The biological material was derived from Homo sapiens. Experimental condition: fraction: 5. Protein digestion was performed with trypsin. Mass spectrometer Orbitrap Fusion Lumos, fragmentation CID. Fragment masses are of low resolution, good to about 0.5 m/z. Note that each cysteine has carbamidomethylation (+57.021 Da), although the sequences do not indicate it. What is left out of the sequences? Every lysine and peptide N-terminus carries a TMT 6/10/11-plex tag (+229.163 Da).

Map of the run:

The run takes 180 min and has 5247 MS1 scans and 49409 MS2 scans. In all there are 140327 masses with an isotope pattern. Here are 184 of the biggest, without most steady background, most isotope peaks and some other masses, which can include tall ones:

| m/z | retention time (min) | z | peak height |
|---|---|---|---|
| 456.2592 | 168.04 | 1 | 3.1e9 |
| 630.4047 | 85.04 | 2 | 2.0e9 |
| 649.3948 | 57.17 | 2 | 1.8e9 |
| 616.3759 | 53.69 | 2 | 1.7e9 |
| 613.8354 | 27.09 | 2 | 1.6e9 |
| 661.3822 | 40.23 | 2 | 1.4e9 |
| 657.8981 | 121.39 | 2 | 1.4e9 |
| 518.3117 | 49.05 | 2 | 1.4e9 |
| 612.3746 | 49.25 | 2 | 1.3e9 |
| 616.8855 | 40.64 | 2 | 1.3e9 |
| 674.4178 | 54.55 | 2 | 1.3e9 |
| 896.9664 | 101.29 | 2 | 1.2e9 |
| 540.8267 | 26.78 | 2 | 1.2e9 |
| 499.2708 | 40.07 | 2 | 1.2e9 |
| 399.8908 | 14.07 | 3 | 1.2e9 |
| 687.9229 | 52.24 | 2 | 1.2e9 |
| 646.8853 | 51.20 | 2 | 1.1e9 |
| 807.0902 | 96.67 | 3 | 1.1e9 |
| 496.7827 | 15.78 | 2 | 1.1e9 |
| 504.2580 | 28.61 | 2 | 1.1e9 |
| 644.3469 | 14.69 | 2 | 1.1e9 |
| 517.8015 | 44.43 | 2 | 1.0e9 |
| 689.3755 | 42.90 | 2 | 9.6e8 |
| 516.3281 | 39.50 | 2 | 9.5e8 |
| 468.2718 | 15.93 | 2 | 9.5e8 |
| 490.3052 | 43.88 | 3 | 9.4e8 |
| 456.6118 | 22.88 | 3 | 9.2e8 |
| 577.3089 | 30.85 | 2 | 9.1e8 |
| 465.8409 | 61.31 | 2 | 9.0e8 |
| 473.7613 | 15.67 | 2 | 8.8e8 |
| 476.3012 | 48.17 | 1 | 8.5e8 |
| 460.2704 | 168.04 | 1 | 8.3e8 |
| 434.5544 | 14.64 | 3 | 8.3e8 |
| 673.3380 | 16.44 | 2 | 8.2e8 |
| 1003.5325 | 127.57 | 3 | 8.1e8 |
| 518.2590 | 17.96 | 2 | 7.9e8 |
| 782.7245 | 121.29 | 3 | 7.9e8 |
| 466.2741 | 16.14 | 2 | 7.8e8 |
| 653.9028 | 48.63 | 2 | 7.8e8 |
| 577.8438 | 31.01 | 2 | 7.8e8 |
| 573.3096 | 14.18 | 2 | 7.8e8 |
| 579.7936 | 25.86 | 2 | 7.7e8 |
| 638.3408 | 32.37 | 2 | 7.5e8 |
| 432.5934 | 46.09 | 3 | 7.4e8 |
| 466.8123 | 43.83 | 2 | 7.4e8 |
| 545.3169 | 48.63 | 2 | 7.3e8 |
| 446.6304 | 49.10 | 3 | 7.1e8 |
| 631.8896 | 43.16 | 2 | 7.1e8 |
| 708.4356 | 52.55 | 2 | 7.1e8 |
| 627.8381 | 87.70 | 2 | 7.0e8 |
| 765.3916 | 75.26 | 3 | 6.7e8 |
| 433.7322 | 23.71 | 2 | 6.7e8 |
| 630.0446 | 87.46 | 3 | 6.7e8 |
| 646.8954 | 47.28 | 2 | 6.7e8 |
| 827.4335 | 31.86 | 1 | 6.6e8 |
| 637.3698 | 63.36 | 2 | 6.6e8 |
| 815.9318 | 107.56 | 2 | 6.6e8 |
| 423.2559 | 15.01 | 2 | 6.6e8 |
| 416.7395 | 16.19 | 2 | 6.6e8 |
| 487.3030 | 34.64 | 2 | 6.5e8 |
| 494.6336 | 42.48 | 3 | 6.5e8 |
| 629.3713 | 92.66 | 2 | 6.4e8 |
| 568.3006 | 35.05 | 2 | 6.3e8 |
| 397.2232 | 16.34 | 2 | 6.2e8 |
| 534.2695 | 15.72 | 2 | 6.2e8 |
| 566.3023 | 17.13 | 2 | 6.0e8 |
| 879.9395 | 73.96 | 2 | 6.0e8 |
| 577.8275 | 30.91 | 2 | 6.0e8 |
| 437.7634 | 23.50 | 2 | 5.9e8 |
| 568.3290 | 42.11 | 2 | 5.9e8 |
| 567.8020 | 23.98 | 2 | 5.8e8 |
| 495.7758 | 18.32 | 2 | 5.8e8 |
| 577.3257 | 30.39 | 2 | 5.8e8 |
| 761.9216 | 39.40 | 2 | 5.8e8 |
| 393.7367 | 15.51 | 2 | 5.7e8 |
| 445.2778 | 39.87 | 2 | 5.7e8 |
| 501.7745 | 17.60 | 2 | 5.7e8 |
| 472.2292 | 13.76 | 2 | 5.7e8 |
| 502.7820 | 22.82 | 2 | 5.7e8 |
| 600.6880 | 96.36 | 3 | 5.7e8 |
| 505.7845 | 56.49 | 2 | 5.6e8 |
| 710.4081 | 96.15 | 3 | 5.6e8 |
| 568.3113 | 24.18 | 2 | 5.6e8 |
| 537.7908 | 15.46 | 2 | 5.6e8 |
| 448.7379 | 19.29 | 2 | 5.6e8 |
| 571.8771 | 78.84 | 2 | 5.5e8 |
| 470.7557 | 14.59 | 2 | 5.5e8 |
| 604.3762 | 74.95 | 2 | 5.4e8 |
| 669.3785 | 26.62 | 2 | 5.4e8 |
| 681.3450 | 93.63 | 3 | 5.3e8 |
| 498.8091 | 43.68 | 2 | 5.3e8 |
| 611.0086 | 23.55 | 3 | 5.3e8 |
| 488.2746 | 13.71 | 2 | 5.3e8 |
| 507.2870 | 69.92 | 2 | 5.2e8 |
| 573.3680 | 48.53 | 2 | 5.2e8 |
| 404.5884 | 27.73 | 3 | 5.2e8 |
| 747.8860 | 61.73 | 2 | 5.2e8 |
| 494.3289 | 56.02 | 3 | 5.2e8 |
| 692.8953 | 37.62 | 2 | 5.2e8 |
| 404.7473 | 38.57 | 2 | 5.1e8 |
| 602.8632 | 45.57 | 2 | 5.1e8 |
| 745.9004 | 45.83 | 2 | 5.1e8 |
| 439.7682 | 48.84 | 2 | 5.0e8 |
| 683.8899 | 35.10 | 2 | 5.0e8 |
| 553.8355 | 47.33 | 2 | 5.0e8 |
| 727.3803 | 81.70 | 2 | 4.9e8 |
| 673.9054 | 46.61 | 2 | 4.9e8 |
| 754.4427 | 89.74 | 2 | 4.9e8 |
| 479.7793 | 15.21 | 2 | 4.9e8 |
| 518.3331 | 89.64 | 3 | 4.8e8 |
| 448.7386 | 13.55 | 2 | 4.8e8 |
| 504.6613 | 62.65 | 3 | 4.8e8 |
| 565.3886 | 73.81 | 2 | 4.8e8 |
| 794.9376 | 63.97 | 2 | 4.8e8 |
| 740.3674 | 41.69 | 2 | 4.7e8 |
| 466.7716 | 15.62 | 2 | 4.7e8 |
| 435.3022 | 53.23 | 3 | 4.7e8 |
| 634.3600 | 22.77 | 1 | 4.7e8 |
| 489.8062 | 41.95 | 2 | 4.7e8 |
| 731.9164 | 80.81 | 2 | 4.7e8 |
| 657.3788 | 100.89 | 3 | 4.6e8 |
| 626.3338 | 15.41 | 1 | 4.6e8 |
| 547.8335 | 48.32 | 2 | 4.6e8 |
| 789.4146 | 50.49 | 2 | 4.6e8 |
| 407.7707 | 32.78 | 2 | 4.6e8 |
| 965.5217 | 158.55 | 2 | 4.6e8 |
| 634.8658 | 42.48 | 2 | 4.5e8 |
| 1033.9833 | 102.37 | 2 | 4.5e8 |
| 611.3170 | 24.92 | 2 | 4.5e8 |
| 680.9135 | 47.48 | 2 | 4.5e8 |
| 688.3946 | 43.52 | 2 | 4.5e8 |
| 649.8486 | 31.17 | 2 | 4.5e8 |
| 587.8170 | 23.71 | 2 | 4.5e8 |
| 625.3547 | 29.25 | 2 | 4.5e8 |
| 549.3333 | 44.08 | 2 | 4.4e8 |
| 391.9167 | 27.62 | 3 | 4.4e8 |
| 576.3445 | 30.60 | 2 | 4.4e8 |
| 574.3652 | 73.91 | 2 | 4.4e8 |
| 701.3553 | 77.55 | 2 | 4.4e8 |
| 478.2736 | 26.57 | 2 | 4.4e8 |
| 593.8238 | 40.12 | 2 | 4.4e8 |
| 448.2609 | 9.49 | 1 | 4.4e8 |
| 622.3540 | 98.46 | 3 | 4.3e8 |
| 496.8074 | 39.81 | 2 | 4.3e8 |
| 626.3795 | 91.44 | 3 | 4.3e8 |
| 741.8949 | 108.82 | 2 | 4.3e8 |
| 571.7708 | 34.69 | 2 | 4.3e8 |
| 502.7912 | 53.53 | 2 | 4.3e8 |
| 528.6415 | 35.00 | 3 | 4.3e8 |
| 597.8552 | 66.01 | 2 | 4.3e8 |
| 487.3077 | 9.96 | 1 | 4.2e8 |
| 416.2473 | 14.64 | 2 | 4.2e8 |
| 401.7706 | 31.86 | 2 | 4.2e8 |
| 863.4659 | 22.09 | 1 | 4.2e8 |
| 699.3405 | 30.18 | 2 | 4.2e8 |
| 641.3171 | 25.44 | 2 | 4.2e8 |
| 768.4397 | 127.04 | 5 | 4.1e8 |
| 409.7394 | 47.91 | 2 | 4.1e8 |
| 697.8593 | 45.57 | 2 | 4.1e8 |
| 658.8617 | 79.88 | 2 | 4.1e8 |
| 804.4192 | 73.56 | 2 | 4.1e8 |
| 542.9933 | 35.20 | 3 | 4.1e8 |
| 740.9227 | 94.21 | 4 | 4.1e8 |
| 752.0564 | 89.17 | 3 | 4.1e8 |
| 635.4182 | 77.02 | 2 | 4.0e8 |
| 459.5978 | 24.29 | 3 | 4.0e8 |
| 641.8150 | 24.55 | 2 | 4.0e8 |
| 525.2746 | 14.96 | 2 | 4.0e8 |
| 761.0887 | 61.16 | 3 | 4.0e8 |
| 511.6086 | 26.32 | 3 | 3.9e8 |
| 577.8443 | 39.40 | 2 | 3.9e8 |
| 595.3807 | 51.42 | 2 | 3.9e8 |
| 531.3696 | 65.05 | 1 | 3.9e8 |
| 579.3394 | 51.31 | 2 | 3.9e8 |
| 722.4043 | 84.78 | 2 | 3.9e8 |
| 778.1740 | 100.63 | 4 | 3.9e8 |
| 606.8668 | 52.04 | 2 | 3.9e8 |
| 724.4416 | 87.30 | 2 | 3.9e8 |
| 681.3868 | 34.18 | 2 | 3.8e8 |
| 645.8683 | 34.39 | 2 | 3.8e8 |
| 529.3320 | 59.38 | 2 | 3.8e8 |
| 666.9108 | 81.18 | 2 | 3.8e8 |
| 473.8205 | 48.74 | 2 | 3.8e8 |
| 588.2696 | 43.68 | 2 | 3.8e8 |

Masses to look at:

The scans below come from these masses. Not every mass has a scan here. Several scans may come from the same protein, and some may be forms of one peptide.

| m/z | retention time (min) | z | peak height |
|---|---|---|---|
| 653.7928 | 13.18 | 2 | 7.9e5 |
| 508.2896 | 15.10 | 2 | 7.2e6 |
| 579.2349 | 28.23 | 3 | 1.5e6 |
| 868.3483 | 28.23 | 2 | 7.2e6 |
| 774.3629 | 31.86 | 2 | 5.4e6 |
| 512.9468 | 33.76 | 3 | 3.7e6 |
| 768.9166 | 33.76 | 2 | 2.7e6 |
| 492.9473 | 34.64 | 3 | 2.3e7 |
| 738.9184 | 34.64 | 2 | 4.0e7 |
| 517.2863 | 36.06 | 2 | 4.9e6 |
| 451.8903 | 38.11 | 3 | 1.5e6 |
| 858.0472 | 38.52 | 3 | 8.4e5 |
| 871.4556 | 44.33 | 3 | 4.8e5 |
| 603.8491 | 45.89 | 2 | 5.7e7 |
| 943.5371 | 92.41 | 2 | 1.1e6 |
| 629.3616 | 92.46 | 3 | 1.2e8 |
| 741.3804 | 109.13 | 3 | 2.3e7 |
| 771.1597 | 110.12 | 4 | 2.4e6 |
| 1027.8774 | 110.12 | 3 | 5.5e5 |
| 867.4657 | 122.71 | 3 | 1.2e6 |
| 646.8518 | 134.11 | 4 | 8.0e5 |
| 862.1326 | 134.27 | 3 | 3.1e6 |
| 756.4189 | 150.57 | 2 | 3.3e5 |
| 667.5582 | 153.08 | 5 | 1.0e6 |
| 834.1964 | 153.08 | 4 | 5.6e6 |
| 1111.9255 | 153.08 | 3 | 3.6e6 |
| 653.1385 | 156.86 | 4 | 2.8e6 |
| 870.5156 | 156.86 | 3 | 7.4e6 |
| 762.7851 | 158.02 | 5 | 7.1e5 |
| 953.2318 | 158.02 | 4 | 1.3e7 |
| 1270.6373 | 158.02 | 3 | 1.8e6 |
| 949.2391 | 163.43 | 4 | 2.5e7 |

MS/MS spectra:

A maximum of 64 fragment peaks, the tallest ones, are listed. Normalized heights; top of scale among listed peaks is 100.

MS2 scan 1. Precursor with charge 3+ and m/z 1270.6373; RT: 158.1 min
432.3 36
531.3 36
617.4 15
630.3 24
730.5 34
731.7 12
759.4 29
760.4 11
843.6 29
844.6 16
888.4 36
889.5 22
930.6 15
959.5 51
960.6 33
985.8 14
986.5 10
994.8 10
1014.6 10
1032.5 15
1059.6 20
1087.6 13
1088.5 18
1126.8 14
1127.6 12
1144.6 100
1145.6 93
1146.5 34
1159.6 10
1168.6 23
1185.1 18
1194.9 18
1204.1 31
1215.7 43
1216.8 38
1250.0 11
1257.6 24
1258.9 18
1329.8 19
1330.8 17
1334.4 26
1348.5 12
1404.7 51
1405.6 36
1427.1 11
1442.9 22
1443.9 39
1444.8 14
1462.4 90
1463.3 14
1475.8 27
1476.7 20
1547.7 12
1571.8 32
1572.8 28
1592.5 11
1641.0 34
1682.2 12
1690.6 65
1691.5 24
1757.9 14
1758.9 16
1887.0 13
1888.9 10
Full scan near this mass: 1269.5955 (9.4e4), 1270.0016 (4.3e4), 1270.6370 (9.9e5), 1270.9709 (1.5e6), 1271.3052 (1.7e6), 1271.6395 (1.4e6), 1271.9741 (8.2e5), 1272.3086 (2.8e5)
What it could be:
#1 ASGATILSTLANLEGEETFEAAM(ox)LGQAEEVVQER (0.99)
Peak assignments:
  1144.6 y10
  959.5 y8
  1404.7 y12
  1215.7 b11
  1216.8 b11 isotope
  1405.6 y12 isotope
  888.4 y7
  531.3 y4
  432.3 y3
  730.5 b6
  960.6 y8 isotope
  1571.8 b14
  1204.1 b22++
  843.6 b7
  759.4 y6
  1572.8 b14 isotope
  1475.8 y13
  630.3 y5
  1257.6 y11
  889.5 y7 isotope
  1442.9 b13
  1476.7 y13 isotope
  1329.8 b12
  1194.9 b22-H2O++
  1330.8 b12 isotope
  1758.9 b16 isotope
  844.6 b7 isotope
  930.6 b8
  617.4 b5
  985.8 b18-H2O++
  1757.9 b16
  1126.8 b10-H2O
  1087.6 y9
  1887.0 b17
  731.7 b6 isotope
  760.4 y6 isotope
  994.8 b18++

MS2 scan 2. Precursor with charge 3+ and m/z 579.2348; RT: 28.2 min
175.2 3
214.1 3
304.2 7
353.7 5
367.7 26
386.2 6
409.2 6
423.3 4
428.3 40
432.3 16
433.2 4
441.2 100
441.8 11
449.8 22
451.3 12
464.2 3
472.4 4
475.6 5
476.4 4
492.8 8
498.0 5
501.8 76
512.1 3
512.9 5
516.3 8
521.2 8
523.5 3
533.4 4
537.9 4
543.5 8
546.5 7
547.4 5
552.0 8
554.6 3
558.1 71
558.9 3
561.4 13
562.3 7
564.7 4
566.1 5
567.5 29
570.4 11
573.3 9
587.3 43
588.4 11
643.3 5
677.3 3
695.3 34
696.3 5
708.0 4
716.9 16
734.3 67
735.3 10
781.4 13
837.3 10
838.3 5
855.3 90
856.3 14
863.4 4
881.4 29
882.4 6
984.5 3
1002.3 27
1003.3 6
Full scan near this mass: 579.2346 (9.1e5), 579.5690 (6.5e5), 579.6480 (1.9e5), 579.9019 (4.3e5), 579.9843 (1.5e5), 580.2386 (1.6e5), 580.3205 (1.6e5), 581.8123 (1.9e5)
What it could be:
#1 GANDFM(ox)CDEM(ox)ER (0.99)
Peak assignments:
  441.2 b6++
  855.3 y6
  501.8 y7++
  734.3 b5
  587.3 b4
  428.3 y6++
  695.3 y5
  881.4 b6
  1002.3 y7
  367.7 b5++
  432.3 b6-H2O++
  716.9 b10++
  856.3 y6 isotope
  781.4 b11++
  451.3 y3
  588.4 b4 isotope
  735.3 b5 isotope
  837.3 y6-H2O
  573.3 parent-H2O+++
  521.2 b7++
  492.8 y7-H2O++
  304.2 y2
  1003.3 y7 isotope
  882.4 b6 isotope
  643.3 b9++
  696.3 y5 isotope
  472.4 b3
  863.4 b6-H2O
  175.2 y1
  677.3 y5-H2O

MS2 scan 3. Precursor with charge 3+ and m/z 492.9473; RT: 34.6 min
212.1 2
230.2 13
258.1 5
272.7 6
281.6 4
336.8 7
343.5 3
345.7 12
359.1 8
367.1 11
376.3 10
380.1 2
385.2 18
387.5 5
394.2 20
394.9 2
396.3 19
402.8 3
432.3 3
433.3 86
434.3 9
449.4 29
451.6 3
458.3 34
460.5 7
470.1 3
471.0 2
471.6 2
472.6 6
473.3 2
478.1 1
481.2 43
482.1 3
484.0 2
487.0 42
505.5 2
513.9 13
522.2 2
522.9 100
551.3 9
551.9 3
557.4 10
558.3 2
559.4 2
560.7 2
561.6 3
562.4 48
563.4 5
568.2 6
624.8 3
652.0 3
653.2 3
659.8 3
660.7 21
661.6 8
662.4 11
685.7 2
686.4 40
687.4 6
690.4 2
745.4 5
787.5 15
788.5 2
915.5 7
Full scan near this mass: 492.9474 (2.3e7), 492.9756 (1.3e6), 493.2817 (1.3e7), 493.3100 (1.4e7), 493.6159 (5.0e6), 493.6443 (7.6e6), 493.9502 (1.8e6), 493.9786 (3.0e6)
What it could be:
#1 EVVETQEGK (0.99)
Peak assignments:
  522.9 b7++
  433.3 y2
  562.4 y3
  487.0 parent-H2O+++
  686.4 b4
  458.3 b2 or b6++
  449.4 b6-H2O++
  394.2 b5++
  396.3 y5++
  385.2 b5-H2O++
  787.5 b5
  513.9 b7-H2O++
  345.7 y4++
  557.4 b3
  376.3 y1
  551.3 b8++
  434.3 y2 isotope
  359.1 b1
  915.5 b6
  687.4 b4 isotope
  563.4 y3 isotope
  788.5 b5 isotope
  690.4 y4
  558.3 b3 isotope

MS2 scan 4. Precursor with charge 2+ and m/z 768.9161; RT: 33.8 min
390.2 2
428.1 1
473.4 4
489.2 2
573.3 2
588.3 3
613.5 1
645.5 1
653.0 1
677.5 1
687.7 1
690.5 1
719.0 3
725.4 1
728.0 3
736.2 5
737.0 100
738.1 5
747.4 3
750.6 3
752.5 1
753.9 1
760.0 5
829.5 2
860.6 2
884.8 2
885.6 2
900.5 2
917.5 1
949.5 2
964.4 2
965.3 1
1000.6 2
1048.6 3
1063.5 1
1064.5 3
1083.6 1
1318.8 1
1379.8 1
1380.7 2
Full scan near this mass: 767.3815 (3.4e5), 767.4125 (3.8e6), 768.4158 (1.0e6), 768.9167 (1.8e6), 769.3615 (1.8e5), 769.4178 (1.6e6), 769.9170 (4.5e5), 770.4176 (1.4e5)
What it could be:
#1 CVVGSQGM(ox)PK (0.90)
Peak assignments:
  760.0 parent-H2O++
  473.4 y2
  1064.5 b8
  1048.6 y8
  588.3 b3
  390.2 b1
  949.5 y7
  900.5 b7-NH3
  917.5 b7

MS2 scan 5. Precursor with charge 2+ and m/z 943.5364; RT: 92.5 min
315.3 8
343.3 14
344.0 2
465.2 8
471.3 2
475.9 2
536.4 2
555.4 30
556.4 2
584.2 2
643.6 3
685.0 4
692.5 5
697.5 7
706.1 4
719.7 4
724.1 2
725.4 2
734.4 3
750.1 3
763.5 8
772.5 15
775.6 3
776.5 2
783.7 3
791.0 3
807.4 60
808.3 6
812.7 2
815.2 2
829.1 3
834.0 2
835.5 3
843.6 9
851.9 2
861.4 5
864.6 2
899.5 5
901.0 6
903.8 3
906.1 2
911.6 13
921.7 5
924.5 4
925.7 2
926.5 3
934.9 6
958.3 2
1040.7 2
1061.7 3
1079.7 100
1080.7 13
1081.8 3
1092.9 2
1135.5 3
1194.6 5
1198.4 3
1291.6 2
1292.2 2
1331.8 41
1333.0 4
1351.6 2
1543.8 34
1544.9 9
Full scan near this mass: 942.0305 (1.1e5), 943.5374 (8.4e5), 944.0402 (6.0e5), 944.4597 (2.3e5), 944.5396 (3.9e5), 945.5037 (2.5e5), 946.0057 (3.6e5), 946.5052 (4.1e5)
What it could be:
#1 IPDHDPAPNVTVLLR (0.99)
Peak assignments:
  1079.7 y10
  807.4 b5
  1331.8 y12
  1543.8 y14
  555.4 b3
  772.5 y14++
  343.3 b1
  911.6 y8
  1080.7 y10 isotope
  1544.9 y14 isotope
  315.3 a1
  808.3 b5 isotope
  692.5 b4
  1194.6 y11
  1333.0 y12 isotope
  1061.7 y10-H2O
  724.1 y13++
  556.4 b3 isotope

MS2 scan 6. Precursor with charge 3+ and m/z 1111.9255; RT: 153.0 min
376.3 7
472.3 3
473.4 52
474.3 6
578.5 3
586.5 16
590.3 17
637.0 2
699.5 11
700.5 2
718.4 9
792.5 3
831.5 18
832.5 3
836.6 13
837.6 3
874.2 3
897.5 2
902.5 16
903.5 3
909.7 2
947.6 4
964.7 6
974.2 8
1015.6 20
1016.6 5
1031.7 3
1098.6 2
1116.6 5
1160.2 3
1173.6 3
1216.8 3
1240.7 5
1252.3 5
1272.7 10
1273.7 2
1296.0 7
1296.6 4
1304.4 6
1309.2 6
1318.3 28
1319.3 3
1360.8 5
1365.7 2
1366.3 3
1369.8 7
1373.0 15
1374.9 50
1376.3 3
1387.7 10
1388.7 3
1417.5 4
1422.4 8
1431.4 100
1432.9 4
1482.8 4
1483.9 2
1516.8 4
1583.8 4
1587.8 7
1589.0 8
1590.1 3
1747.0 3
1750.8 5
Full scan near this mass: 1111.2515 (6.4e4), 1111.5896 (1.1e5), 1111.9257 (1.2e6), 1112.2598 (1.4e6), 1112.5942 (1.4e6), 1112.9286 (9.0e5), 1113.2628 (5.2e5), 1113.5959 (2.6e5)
What it could be:
#1 SGTDGAIALTGVDEAYTLEEFQHLLPK (0.99)
Peak assignments:
  1431.4 b25++
  473.4 y2
  1374.9 b24++
  1318.3 b23++
  1015.6 b9
  831.5 b7
  590.3 b4
  586.5 y3
  902.5 b8
  1373.0 y23++
  836.6 y5
  699.5 y4
  1272.7 b12
  1387.7 b13
  718.4 b6
  1589.0 b15 isotope
  376.3 y1
  1587.8 b15
  964.7 y6
  474.3 y2 isotope
  1240.7 y8
  1116.6 b10
  1252.3 y20++
  1750.8 b16
  1016.6 b9 isotope
  1516.8 b14
  1482.8 y10
  947.6 y6-NH3
  1583.8 y11
  1173.6 b11
  832.5 b7 isotope
  1160.2 y18++
  792.5 y11++
  837.6 y5 isotope
  903.5 b8 isotope
  1747.0 y12
  1216.8 y19++
  1388.7 b13 isotope
  1031.7 y15++
  1273.7 b12 isotope
  1365.7 b24-H2O++
  700.5 y4 isotope
  1098.6 b10-H2O
  1483.9 y10 isotope

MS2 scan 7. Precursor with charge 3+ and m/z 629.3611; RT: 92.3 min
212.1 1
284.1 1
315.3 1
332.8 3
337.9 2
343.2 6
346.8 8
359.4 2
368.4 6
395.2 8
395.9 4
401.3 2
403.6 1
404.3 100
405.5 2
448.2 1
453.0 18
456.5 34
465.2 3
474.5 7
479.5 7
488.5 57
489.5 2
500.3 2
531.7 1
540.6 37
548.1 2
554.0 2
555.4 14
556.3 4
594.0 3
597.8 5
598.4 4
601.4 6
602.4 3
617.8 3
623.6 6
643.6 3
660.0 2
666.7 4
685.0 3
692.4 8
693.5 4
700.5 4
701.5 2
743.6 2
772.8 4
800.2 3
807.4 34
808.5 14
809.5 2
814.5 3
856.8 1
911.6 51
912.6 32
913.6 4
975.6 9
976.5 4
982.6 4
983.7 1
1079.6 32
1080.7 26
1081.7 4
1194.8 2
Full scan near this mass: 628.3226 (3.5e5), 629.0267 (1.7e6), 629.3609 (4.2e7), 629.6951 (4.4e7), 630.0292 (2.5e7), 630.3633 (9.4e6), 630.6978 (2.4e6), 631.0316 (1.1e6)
The same neutral mass as scan 5, in a different charge state and at about the same time. Recurring here: that scan's b1, b3, b4, b5, y8, y10 and y11.
What it could be:
#1 IPDHDPAPNVTVLLR (0.99)
Peak assignments:
  404.3 b5++
  488.5 b7++
  911.6 y8
  540.6 y10++
  456.5 y8++
  807.4 b5
  1079.6 y10
  912.6 y8 isotope
  1080.7 y10 isotope
  453.0 b6++
  555.4 b3
  808.5 b5 isotope
  975.6 b7
  692.4 b4
  346.8 b4++
  601.4 y5
  343.2 b1
  597.8 y11++
  976.5 b7 isotope
  556.3 b3 isotope
  693.5 b4 isotope
  982.6 y9
  700.5 y6
  594.0 b9++
  814.5 y7
  800.2 b13++
  602.4 y5 isotope
  685.0 b11-H2O++
  500.3 y4
  1194.8 y11
  401.3 y3
  983.7 y9 isotope

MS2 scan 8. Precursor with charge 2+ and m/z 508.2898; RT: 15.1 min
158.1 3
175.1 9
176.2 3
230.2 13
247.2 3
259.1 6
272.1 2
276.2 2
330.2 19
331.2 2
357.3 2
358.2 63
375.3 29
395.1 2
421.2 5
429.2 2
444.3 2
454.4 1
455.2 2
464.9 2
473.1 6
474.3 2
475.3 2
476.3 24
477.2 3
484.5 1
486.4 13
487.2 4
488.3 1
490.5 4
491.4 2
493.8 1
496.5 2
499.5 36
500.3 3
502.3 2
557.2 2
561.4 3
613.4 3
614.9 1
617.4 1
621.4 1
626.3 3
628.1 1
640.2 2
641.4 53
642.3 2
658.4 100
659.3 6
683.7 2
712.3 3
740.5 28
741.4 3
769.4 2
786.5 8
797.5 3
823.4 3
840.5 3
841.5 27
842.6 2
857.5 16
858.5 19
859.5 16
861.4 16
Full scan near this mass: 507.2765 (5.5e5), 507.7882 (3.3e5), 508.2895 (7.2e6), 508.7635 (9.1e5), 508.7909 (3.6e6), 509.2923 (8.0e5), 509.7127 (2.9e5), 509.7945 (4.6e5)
What it could be:
#1 QPGEVTR (0.98)
Peak assignments:
  658.4 y6
  358.2 b1
  641.4 b4
  499.5 parent-H2O++
  375.3 y3
  740.5 b5
  841.5 b6
  330.2 a1
  486.4 y4-H2O
  175.1 y1
  659.3 y6 isotope
  259.1 y2-NH3
  613.4 a4
  741.4 b5 isotope
  158.1 y1-NH3
  561.4 y5
  823.4 b6-H2O
  642.3 b4 isotope
  276.2 y2
  842.6 b6 isotope

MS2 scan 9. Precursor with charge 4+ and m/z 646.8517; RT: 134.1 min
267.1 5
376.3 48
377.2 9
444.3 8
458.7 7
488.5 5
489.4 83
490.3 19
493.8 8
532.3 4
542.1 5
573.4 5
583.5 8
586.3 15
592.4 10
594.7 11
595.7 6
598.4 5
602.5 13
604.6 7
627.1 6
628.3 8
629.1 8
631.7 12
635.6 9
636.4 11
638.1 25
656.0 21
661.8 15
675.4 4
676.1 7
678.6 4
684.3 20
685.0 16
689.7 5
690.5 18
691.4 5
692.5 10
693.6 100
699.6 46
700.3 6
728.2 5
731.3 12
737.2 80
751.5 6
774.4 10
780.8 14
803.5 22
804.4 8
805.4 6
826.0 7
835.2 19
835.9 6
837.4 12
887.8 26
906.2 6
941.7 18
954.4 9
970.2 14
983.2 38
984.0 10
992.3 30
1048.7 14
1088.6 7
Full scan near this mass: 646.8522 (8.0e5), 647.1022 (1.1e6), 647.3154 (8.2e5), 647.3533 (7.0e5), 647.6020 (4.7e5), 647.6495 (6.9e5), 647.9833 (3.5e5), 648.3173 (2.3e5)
What it could be:
#1 MLVDDIGDVTITNDGATILK with a sodium ion in place of a proton (+21.982 Da); the site is not settled (0.90)
Peak assignments:
  489.4 y2
  376.3 y1
  699.6 y11++
  983.2 b17-H2O++
  992.3 b17++
  803.5 b5
  835.2 y14++
  490.3 y2 isotope
  941.7 b16++
  690.5 y11-H2O++
  1048.7 b18++
  602.5 y3
  592.4 y9++
  692.5 b11-H2O++
  774.4 y5
  377.2 y1 isotope
  804.4 b5 isotope
  1088.6 b8
  826.0 y14-H2O++
  906.2 b15++
  542.1 y8++
  573.4 b3

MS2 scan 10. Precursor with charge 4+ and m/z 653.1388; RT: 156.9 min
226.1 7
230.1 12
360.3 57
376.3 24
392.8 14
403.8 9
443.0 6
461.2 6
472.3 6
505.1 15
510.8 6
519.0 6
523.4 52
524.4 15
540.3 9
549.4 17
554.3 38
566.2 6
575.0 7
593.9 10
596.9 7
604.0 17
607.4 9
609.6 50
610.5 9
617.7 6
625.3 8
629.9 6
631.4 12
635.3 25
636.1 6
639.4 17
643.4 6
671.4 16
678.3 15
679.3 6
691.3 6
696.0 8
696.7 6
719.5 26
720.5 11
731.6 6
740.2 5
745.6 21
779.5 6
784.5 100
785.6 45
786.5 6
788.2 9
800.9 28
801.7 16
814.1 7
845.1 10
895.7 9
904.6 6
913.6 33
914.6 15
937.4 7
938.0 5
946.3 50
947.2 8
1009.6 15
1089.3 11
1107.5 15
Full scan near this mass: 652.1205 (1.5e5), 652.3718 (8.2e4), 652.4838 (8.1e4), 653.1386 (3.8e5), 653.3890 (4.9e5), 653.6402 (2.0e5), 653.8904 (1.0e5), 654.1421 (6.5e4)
What it could be:
#1 SAILGLPQPLLELNDSPVFK (0.99)
Peak assignments:
  784.5 b6
  360.3 a2 or y4++
  523.4 y2
  946.3 b16++
  785.6 b6 isotope
  913.6 y14++
  800.9 y12++
  719.5 y4
  376.3 y1
  639.4 y9++
  671.4 b5
  1009.6 b8
  524.4 y2 isotope
  392.8 b6++
  720.5 y4 isotope
  845.1 b14++
  403.8 y5++
  788.2 b13++
  696.0 y10++
  575.0 y8++
  461.2 y6++
  731.6 b12++

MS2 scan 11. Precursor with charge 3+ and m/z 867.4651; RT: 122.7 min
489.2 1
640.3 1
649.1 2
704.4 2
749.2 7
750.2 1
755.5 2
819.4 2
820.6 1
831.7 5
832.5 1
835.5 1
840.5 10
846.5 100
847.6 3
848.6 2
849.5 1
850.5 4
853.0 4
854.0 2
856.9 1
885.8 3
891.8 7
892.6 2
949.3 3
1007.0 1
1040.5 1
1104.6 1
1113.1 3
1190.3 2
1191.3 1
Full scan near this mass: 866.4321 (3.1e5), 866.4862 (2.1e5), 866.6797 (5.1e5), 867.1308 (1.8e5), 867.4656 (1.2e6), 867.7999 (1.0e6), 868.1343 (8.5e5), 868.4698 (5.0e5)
What it could be:
#1 M(ox)LVDDIGDVTITNDGATILK with a sodium ion in place of a proton (+21.982 Da) (unlocalised) (0.40)
Peak assignments:
  891.8 y15++
  749.2 y12++
  831.7 y6
  885.8 b14++
  704.4 b4
  832.5 y6 isotope

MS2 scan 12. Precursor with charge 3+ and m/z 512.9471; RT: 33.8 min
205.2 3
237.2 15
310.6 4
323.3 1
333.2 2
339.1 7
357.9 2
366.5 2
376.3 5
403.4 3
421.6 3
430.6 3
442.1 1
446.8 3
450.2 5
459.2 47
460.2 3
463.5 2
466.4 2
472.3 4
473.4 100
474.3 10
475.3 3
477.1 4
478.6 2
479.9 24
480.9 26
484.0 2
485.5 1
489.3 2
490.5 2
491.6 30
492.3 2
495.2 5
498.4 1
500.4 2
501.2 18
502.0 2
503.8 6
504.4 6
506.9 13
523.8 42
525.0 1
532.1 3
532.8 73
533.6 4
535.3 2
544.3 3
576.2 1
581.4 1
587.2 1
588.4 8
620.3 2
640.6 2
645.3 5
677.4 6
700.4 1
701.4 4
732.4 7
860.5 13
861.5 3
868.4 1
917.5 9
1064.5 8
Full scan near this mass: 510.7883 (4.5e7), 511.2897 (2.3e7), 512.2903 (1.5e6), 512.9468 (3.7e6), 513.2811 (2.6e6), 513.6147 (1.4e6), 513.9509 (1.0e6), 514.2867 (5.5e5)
The same neutral mass as scan 4, at another charge and at about the same time. Recurring here: scan 4's b3, b7, b8 and y2.
What it could be:
#1 CVVGSQGM(ox)PK (0.99)
Peak assignments:
  473.4 y2
  532.8 b8++
  459.2 b7++
  523.8 b8-H2O++
  237.2 y2++
  860.5 b6
  474.3 y2 isotope
  917.5 b7
  588.4 b3
  1064.5 b8
  732.4 b5
  677.4 y4
  376.3 y1
  645.3 b4
  446.8 y6++
  403.4 y5++
  861.5 b6 isotope
  620.3 y3
  489.3 b2

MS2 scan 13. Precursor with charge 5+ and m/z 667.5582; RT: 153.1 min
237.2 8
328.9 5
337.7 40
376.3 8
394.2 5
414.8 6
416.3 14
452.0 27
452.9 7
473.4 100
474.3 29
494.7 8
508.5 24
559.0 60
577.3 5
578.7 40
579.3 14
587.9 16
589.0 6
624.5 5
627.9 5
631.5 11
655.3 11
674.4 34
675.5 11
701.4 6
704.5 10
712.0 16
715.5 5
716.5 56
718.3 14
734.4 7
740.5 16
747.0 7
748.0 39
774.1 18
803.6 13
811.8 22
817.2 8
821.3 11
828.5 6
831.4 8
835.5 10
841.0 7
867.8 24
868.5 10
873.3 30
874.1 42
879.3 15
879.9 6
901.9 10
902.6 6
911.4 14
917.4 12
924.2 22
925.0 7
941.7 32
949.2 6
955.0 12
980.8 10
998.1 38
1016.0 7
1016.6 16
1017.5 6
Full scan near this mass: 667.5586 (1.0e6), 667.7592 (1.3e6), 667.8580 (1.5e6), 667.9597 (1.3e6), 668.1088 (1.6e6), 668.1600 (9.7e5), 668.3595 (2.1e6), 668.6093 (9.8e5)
The same neutral mass as scan 6, in a different charge state and at about the same time. Shared peaks include that scan's b6, b7, b8, y1 and y2.
What it could be:
#1 SGTDGAIALTGVDEAYTLEEFQHLLPK (0.90)
Peak assignments:
  473.4 y2
  559.0 b10++
  874.1 y12++
  474.3 y2 isotope
  508.5 b9++
  811.8 y19+++
  774.1 y18+++
  718.3 b6
  237.2 y2++
  376.3 y1
  831.4 b7
  902.6 b8

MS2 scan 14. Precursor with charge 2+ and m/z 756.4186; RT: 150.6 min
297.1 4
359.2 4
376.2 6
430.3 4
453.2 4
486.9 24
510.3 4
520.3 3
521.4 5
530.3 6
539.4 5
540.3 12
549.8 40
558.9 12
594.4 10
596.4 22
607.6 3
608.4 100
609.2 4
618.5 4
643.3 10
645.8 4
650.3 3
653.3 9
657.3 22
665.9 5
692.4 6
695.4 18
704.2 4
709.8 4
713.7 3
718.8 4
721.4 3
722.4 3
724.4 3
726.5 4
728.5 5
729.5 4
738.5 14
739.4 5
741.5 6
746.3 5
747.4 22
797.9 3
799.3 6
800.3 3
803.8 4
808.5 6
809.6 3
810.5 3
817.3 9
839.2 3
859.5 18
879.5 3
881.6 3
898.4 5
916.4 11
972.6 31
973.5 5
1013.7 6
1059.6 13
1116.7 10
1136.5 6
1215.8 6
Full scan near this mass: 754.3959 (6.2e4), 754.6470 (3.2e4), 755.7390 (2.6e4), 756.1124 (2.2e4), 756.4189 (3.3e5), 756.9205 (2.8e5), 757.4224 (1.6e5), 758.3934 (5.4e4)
What it could be:
#1 LFQQILSGVDY (0.99)
Peak assignments:
  972.6 b6
  747.4 parent-H2O++
  859.5 b5
  1059.6 b7
  540.3 y5
  1116.7 b8
  653.3 y6
  1215.8 b9
  728.5 b4-H2O
  973.5 b6 isotope
  453.2 y4
  297.1 y2

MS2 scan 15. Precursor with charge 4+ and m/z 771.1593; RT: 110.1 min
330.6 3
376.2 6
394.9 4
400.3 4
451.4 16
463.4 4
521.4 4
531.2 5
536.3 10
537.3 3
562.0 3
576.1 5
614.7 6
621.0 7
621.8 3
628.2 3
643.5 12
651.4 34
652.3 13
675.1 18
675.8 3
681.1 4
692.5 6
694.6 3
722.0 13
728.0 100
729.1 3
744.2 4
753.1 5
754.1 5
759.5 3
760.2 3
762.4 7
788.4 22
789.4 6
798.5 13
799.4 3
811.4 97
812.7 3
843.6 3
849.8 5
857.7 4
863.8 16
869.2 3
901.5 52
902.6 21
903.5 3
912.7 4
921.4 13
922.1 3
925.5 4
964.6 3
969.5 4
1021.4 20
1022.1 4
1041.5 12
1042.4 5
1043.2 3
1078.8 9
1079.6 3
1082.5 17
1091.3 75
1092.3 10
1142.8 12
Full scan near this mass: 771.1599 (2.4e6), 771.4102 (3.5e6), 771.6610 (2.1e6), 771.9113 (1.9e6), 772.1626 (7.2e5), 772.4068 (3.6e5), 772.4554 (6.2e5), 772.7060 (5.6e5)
What it could be:
#1 AVMEQIPEIQKDSLDQFDCK (0.99)
Peak assignments:
  728.0 y14+++
  1091.3 y14++
  901.5 b6
  651.4 y3
  788.4 b5
  902.6 b6 isotope
  1021.4 b14++
  863.8 b11++
  451.4 b6++
  652.3 y3 isotope
  921.4 b12++ or y11++
  798.5 y4
  1142.8 b16++
  1041.5 y6
  536.3 y2
  1078.8 b15++
  376.2 y1
  789.4 b5 isotope
  1042.4 y6 isotope
  400.3 b2
  799.4 y4 isotope
  964.6 b13++
  537.3 y2 isotope

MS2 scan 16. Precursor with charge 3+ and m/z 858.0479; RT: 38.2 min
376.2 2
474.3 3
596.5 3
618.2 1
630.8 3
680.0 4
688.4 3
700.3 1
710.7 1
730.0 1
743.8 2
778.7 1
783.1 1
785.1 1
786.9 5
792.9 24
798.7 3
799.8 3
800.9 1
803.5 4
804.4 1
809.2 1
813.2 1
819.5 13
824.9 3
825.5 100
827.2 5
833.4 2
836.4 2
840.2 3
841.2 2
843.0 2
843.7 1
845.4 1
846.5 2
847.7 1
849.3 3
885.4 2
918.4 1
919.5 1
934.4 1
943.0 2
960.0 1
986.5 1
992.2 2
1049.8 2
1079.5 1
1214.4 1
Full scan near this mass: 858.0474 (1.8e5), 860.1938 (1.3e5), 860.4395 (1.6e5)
What it could be:
#1 NSQEDS(ph)EDS(ph)EDKDVK (0.70)
Peak assignments:
  825.5 parent-H3PO4+++
  792.9 y9-H2O++
  803.5 b5
  680.0 y7++
  630.8 y7-H3PO4++
  474.3 y4++
  804.4 b5 isotope

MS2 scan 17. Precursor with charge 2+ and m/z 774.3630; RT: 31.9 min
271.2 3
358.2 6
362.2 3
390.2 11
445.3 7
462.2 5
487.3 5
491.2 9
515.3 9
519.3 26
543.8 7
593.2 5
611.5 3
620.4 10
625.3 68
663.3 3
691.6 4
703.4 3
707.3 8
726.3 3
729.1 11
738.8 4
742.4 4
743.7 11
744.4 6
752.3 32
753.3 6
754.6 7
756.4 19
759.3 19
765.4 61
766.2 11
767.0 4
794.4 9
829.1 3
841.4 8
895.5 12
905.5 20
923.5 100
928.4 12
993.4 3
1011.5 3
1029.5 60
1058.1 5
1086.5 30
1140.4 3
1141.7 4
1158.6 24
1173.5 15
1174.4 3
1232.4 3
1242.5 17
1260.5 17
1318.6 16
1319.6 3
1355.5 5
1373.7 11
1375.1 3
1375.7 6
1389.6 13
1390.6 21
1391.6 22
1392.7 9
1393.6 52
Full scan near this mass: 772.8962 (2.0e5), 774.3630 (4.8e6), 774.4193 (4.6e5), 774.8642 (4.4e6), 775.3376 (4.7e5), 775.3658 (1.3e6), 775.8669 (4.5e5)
What it could be:
#1 CETSSEYSSLR (0.99)
Peak assignments:
  923.5 b6
  625.3 y5
  765.4 parent-H2O++
  1029.5 y9
  1086.5 b7
  519.3 b2
  1158.6 y10
  905.5 b6-H2O
  1242.5 b9-H2O
  1260.5 b9
  1173.5 b8
  928.4 y8
  895.5 a6
  390.2 b1
  1373.7 b10
  620.4 b3
  515.3 y9++
  794.4 b5
  491.2 a2
  841.4 y7
  707.3 b4
  445.3 y4-NH3
  358.2 y3-NH3
  462.2 y4
  1355.5 b10-H2O
  1011.5 y9-H2O
  362.2 a1
  1174.4 b8 isotope
  271.2 y2-NH3

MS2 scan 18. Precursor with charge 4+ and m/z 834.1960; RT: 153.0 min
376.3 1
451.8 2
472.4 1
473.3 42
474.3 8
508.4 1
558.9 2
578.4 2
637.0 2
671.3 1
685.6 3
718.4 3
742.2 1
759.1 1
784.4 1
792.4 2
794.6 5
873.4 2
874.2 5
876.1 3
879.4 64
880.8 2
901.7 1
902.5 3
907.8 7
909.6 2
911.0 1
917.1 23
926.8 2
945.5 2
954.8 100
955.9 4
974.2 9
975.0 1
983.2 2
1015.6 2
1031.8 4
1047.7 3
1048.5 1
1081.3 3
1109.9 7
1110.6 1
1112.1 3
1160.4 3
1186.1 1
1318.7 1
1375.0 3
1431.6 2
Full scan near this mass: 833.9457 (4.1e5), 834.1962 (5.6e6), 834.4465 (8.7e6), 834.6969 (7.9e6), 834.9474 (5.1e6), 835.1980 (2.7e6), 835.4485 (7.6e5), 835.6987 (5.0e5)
The same neutral mass as scan 6, at another charge and at about the same time. Recurring here: scan 6's b6, b8, b24++, y2, y11++, y15++ and y18++.
What it could be:
#1 SGTDGAIALTGVDEAYTLEEFQHLLPK (0.99)
Peak assignments:
  473.3 y2
  917.1 b24+++ or b17-H2O++
  974.2 y14++ or b18-H2O++
  474.3 y2 isotope
  1109.9 y17++
  794.6 b15++
  874.2 y12++
  1031.8 y15++
  1112.1 b20++
  1375.0 b24++
  902.5 b8
  1047.7 b19++
  1081.3 y16++
  876.1 b16++
  718.4 b6
  1160.4 y18++
  926.8 b17++
  792.4 y11++
  983.2 b18++

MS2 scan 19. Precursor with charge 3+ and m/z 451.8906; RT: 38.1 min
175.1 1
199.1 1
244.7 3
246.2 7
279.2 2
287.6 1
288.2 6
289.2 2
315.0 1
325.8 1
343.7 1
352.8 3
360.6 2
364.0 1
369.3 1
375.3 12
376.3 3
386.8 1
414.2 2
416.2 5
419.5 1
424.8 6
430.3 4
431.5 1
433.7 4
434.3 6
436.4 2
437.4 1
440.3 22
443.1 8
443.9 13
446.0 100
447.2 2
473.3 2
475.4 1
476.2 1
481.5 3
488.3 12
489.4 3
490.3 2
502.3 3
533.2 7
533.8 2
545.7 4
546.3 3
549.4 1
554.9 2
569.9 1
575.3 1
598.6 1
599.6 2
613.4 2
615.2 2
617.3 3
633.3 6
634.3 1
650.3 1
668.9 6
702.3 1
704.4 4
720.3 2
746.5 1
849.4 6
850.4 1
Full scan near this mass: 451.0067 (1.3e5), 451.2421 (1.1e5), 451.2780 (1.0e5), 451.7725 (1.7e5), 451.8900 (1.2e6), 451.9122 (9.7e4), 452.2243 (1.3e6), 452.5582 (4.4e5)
What it could be:
#1 FGAAGADASDSR (0.95)
Peak assignments:
  488.3 b3-NH3
  434.3 b2
  849.4 y9
  704.4 b6
  850.4 y9 isotope

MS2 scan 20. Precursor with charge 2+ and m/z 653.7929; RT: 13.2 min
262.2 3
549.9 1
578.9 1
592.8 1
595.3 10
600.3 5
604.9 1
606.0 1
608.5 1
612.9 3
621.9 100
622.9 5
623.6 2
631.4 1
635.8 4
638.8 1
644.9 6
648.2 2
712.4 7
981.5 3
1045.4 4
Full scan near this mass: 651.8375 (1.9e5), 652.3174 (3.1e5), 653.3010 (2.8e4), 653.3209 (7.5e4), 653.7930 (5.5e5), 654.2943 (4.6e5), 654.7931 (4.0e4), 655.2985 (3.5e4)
What it could be:
#1 SYDSSM(ox)ESR (0.90)
Peak assignments:
  595.3 b3
  712.4 y6
  644.9 parent-H2O++
  1045.4 b7
  262.2 y2

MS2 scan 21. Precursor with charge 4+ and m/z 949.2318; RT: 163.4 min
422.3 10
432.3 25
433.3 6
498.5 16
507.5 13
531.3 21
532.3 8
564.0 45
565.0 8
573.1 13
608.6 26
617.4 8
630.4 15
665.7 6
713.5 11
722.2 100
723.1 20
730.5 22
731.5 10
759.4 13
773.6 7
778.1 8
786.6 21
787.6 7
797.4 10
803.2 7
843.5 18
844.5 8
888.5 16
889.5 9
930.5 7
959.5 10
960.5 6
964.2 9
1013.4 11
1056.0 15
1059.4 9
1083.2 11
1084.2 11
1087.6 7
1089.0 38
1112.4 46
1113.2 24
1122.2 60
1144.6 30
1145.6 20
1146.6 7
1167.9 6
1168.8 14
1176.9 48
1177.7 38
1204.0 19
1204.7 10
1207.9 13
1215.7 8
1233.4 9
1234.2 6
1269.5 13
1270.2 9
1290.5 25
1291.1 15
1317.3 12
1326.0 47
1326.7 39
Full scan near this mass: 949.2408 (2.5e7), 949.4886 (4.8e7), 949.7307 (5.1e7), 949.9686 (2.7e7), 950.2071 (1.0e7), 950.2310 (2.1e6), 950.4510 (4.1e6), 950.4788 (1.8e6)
Against scan 1, this peptide measures about 15.99 Da lighter. Shared peaks include that scan's y3, y4, y5, y6, y7, y8, y9 and y10.
What it could be:
#1 ASGATILSTLANLEGEETFEAAMLGQAEEVVQER (0.99)
Peak assignments:
  1176.9 y21++
  1326.0 b24++ or y24++
  1112.4 y20++
  1144.6 y10
  432.3 y3
  1290.5 y23++
  730.5 b6
  531.3 y4
  786.6 b14++
  1145.6 y10 isotope
  843.5 b7
  888.5 y7
  630.4 y5
  573.1 y10++ or b10++
  1269.5 b23++
  759.4 y6
  959.5 y8
  731.5 b6 isotope
  1233.4 y22++
  889.5 y7 isotope
  617.4 b5
  844.5 b7 isotope
  1215.7 b11
  532.3 y4 isotope
  930.5 b8
  1087.6 y9
  960.5 y8 isotope
  433.3 y3 isotope

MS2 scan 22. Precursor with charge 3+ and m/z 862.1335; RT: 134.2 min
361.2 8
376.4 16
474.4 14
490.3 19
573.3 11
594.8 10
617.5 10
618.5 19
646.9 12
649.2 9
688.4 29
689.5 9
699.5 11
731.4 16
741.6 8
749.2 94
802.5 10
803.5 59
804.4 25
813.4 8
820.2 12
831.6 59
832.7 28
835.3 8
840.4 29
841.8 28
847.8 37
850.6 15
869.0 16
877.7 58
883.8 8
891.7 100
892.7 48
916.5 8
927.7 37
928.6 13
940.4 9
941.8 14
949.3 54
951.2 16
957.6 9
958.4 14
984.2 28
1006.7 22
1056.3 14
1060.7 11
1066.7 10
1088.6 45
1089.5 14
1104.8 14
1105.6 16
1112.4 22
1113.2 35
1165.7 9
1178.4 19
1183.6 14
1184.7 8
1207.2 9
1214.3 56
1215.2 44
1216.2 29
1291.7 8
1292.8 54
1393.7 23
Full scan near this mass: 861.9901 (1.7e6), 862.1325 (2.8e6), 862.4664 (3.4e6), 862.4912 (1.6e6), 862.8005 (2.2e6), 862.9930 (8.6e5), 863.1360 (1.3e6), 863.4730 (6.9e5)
The same neutral mass as scan 9, in a different charge state and at about the same time. Recurring here: scan 9's b3, b5, b8, b16++, y1, y11++ and y14++.
What it could be:
#1 MLVDDIGDVTITNDGATILK + a sodium ion in place of a proton (+21.982 Da) (site open) (0.90)
Peak assignments:
  891.7 y15++
  749.2 y12++
  803.5 b5
  831.6 y6
  877.7 b14++
  949.3 y16++
  1088.6 b8
  688.4 b4
  832.7 y6 isotope
  804.4 b5 isotope
  1006.7 y17++
  376.4 y1
  1105.6 b19++
  1183.6 y9
  941.8 b16++
  1089.5 b8 isotope
  474.4 b2
  1056.3 y18++
  699.5 y11++
  573.3 b3
  689.5 b4 isotope
  649.2 y10++
  1165.7 y9-H2O
  361.2 b1
  835.3 y14++
  916.5 b6
  1184.7 y9 isotope

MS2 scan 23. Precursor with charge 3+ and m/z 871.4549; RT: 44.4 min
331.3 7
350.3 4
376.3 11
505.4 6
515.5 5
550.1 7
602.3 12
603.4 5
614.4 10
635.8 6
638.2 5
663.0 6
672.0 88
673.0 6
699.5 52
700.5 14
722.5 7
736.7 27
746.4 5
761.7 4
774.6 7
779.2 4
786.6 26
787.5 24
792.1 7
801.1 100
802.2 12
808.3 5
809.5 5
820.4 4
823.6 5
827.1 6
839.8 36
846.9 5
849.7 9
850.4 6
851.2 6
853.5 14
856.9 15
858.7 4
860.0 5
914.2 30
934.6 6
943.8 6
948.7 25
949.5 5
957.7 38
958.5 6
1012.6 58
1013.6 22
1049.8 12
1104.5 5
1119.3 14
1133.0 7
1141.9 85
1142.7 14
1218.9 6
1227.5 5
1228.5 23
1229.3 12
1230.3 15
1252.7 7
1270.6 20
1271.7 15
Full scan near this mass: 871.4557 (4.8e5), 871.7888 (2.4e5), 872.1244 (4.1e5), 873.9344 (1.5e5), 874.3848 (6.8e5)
What it could be:
#1 TPSPKEEDEEPESPPEK (0.99)
Peak assignments:
  801.1 b10++
  672.0 b8++
  1141.9 y16++
  1012.6 y7
  699.5 y4
  957.7 b13++
  914.2 b12++
  736.7 b9++
  786.6 y5
  948.7 b13-H2O++
  1013.6 y7 isotope
  1270.6 y9
  1271.7 y9 isotope
  700.5 y4 isotope
  1119.3 b16++
  602.3 y3
  1049.8 y14++
  376.3 y1
  614.4 b7++
  849.7 b11++
  550.1 b6++
  1252.7 y9-H2O
  331.3 b1
  505.4 y2
  515.5 b3
  603.4 y3 isotope
  350.3 y4++

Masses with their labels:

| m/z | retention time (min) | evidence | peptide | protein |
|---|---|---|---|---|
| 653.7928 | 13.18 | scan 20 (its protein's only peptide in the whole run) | SYDSSM(ox)ESR | CWC22 (rests on one peptide) |
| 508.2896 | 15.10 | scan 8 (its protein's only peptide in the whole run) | QPGEVTR | TRIM26 (rests on one peptide) |
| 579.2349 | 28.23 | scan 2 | GANDFM(ox)CDEM(ox)ER | TCP1 |
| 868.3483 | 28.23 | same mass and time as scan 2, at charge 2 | GANDFM(ox)CDEM(ox)ER | TCP1 |
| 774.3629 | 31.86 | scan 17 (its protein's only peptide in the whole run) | CETSSEYSSLR | NRG1 (rests on one peptide) |
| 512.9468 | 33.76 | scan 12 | CVVGSQGM(ox)PK | TCP1 |
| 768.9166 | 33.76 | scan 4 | CVVGSQGM(ox)PK | TCP1 |
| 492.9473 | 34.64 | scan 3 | EVVETQEGK | MRPS18A |
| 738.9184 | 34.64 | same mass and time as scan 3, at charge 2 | EVVETQEGK | MRPS18A |
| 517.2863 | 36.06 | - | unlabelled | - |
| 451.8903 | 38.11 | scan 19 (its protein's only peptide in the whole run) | FGAAGADASDSR | GATA6 (rests on one peptide) |
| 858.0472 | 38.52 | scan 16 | NSQEDS(ph)EDS(ph)EDKDVK (uncertain) | NUCKS1, if the peptide is right |
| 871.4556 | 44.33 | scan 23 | TPSPKEEDEEPESPPEK | NUCKS1 |
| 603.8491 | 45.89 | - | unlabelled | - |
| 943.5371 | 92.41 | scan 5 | IPDHDPAPNVTVLLR | RRBP1 |
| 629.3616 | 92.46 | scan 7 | IPDHDPAPNVTVLLR | RRBP1 |
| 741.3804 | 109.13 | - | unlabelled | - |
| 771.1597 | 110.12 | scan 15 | AVMEQIPEIQKDSLDQFDCK | XPO5 |
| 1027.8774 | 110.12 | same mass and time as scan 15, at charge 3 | AVMEQIPEIQKDSLDQFDCK | XPO5 |
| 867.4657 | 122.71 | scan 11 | M(ox)LVDDIGDVTITNDGATILK plus a sodium ion in place of a proton (+21.982 Da), site not determined (only a guess) | TCP1, if the peptide is right |
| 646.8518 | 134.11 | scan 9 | MLVDDIGDVTITNDGATILK, carrying a sodium ion in place of a proton (+21.982 Da) at an undetermined site | TCP1 |
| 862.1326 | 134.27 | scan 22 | MLVDDIGDVTITNDGATILK and a sodium ion in place of a proton (+21.982 Da), position not fixed by the fragments | TCP1 |
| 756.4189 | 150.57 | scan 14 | LFQQILSGVDY | PRKAA1 |
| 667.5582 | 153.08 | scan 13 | SGTDGAIALTGVDEAYTLEEFQHLLPK | XPNPEP3 |
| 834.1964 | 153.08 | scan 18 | SGTDGAIALTGVDEAYTLEEFQHLLPK | XPNPEP3 |
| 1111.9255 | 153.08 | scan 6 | SGTDGAIALTGVDEAYTLEEFQHLLPK | XPNPEP3 |
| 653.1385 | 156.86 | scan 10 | SAILGLPQPLLELNDSPVFK | XPO5 |
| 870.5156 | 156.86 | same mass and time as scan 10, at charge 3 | SAILGLPQPLLELNDSPVFK | XPO5 |
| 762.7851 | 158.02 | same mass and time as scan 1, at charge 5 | ASGATILSTLANLEGEETFEAAM(ox)LGQAEEVVQER | TCP1 |
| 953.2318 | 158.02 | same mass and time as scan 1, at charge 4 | ASGATILSTLANLEGEETFEAAM(ox)LGQAEEVVQER | TCP1 |
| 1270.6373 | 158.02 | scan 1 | ASGATILSTLANLEGEETFEAAM(ox)LGQAEEVVQER | TCP1 |
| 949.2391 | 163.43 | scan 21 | ASGATILSTLANLEGEETFEAAMLGQAEEVVQER | TCP1 |

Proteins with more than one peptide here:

- Scans 1, 2, 4, 9, 12, 21 and 22: 4 peptides of T-complex protein 1 subunit alpha (TCP1, P17987). These scans cover residues 44-63, 218-227, 322-355 and 379-390 of its 556 residues. Scan 11 may belong here too.
- Scans 10 and 15: 2 peptides of Exportin-5 (XPO5, Q9HAV4). These scans cover residues 811-830 and 1113-1132 of its 1204 residues.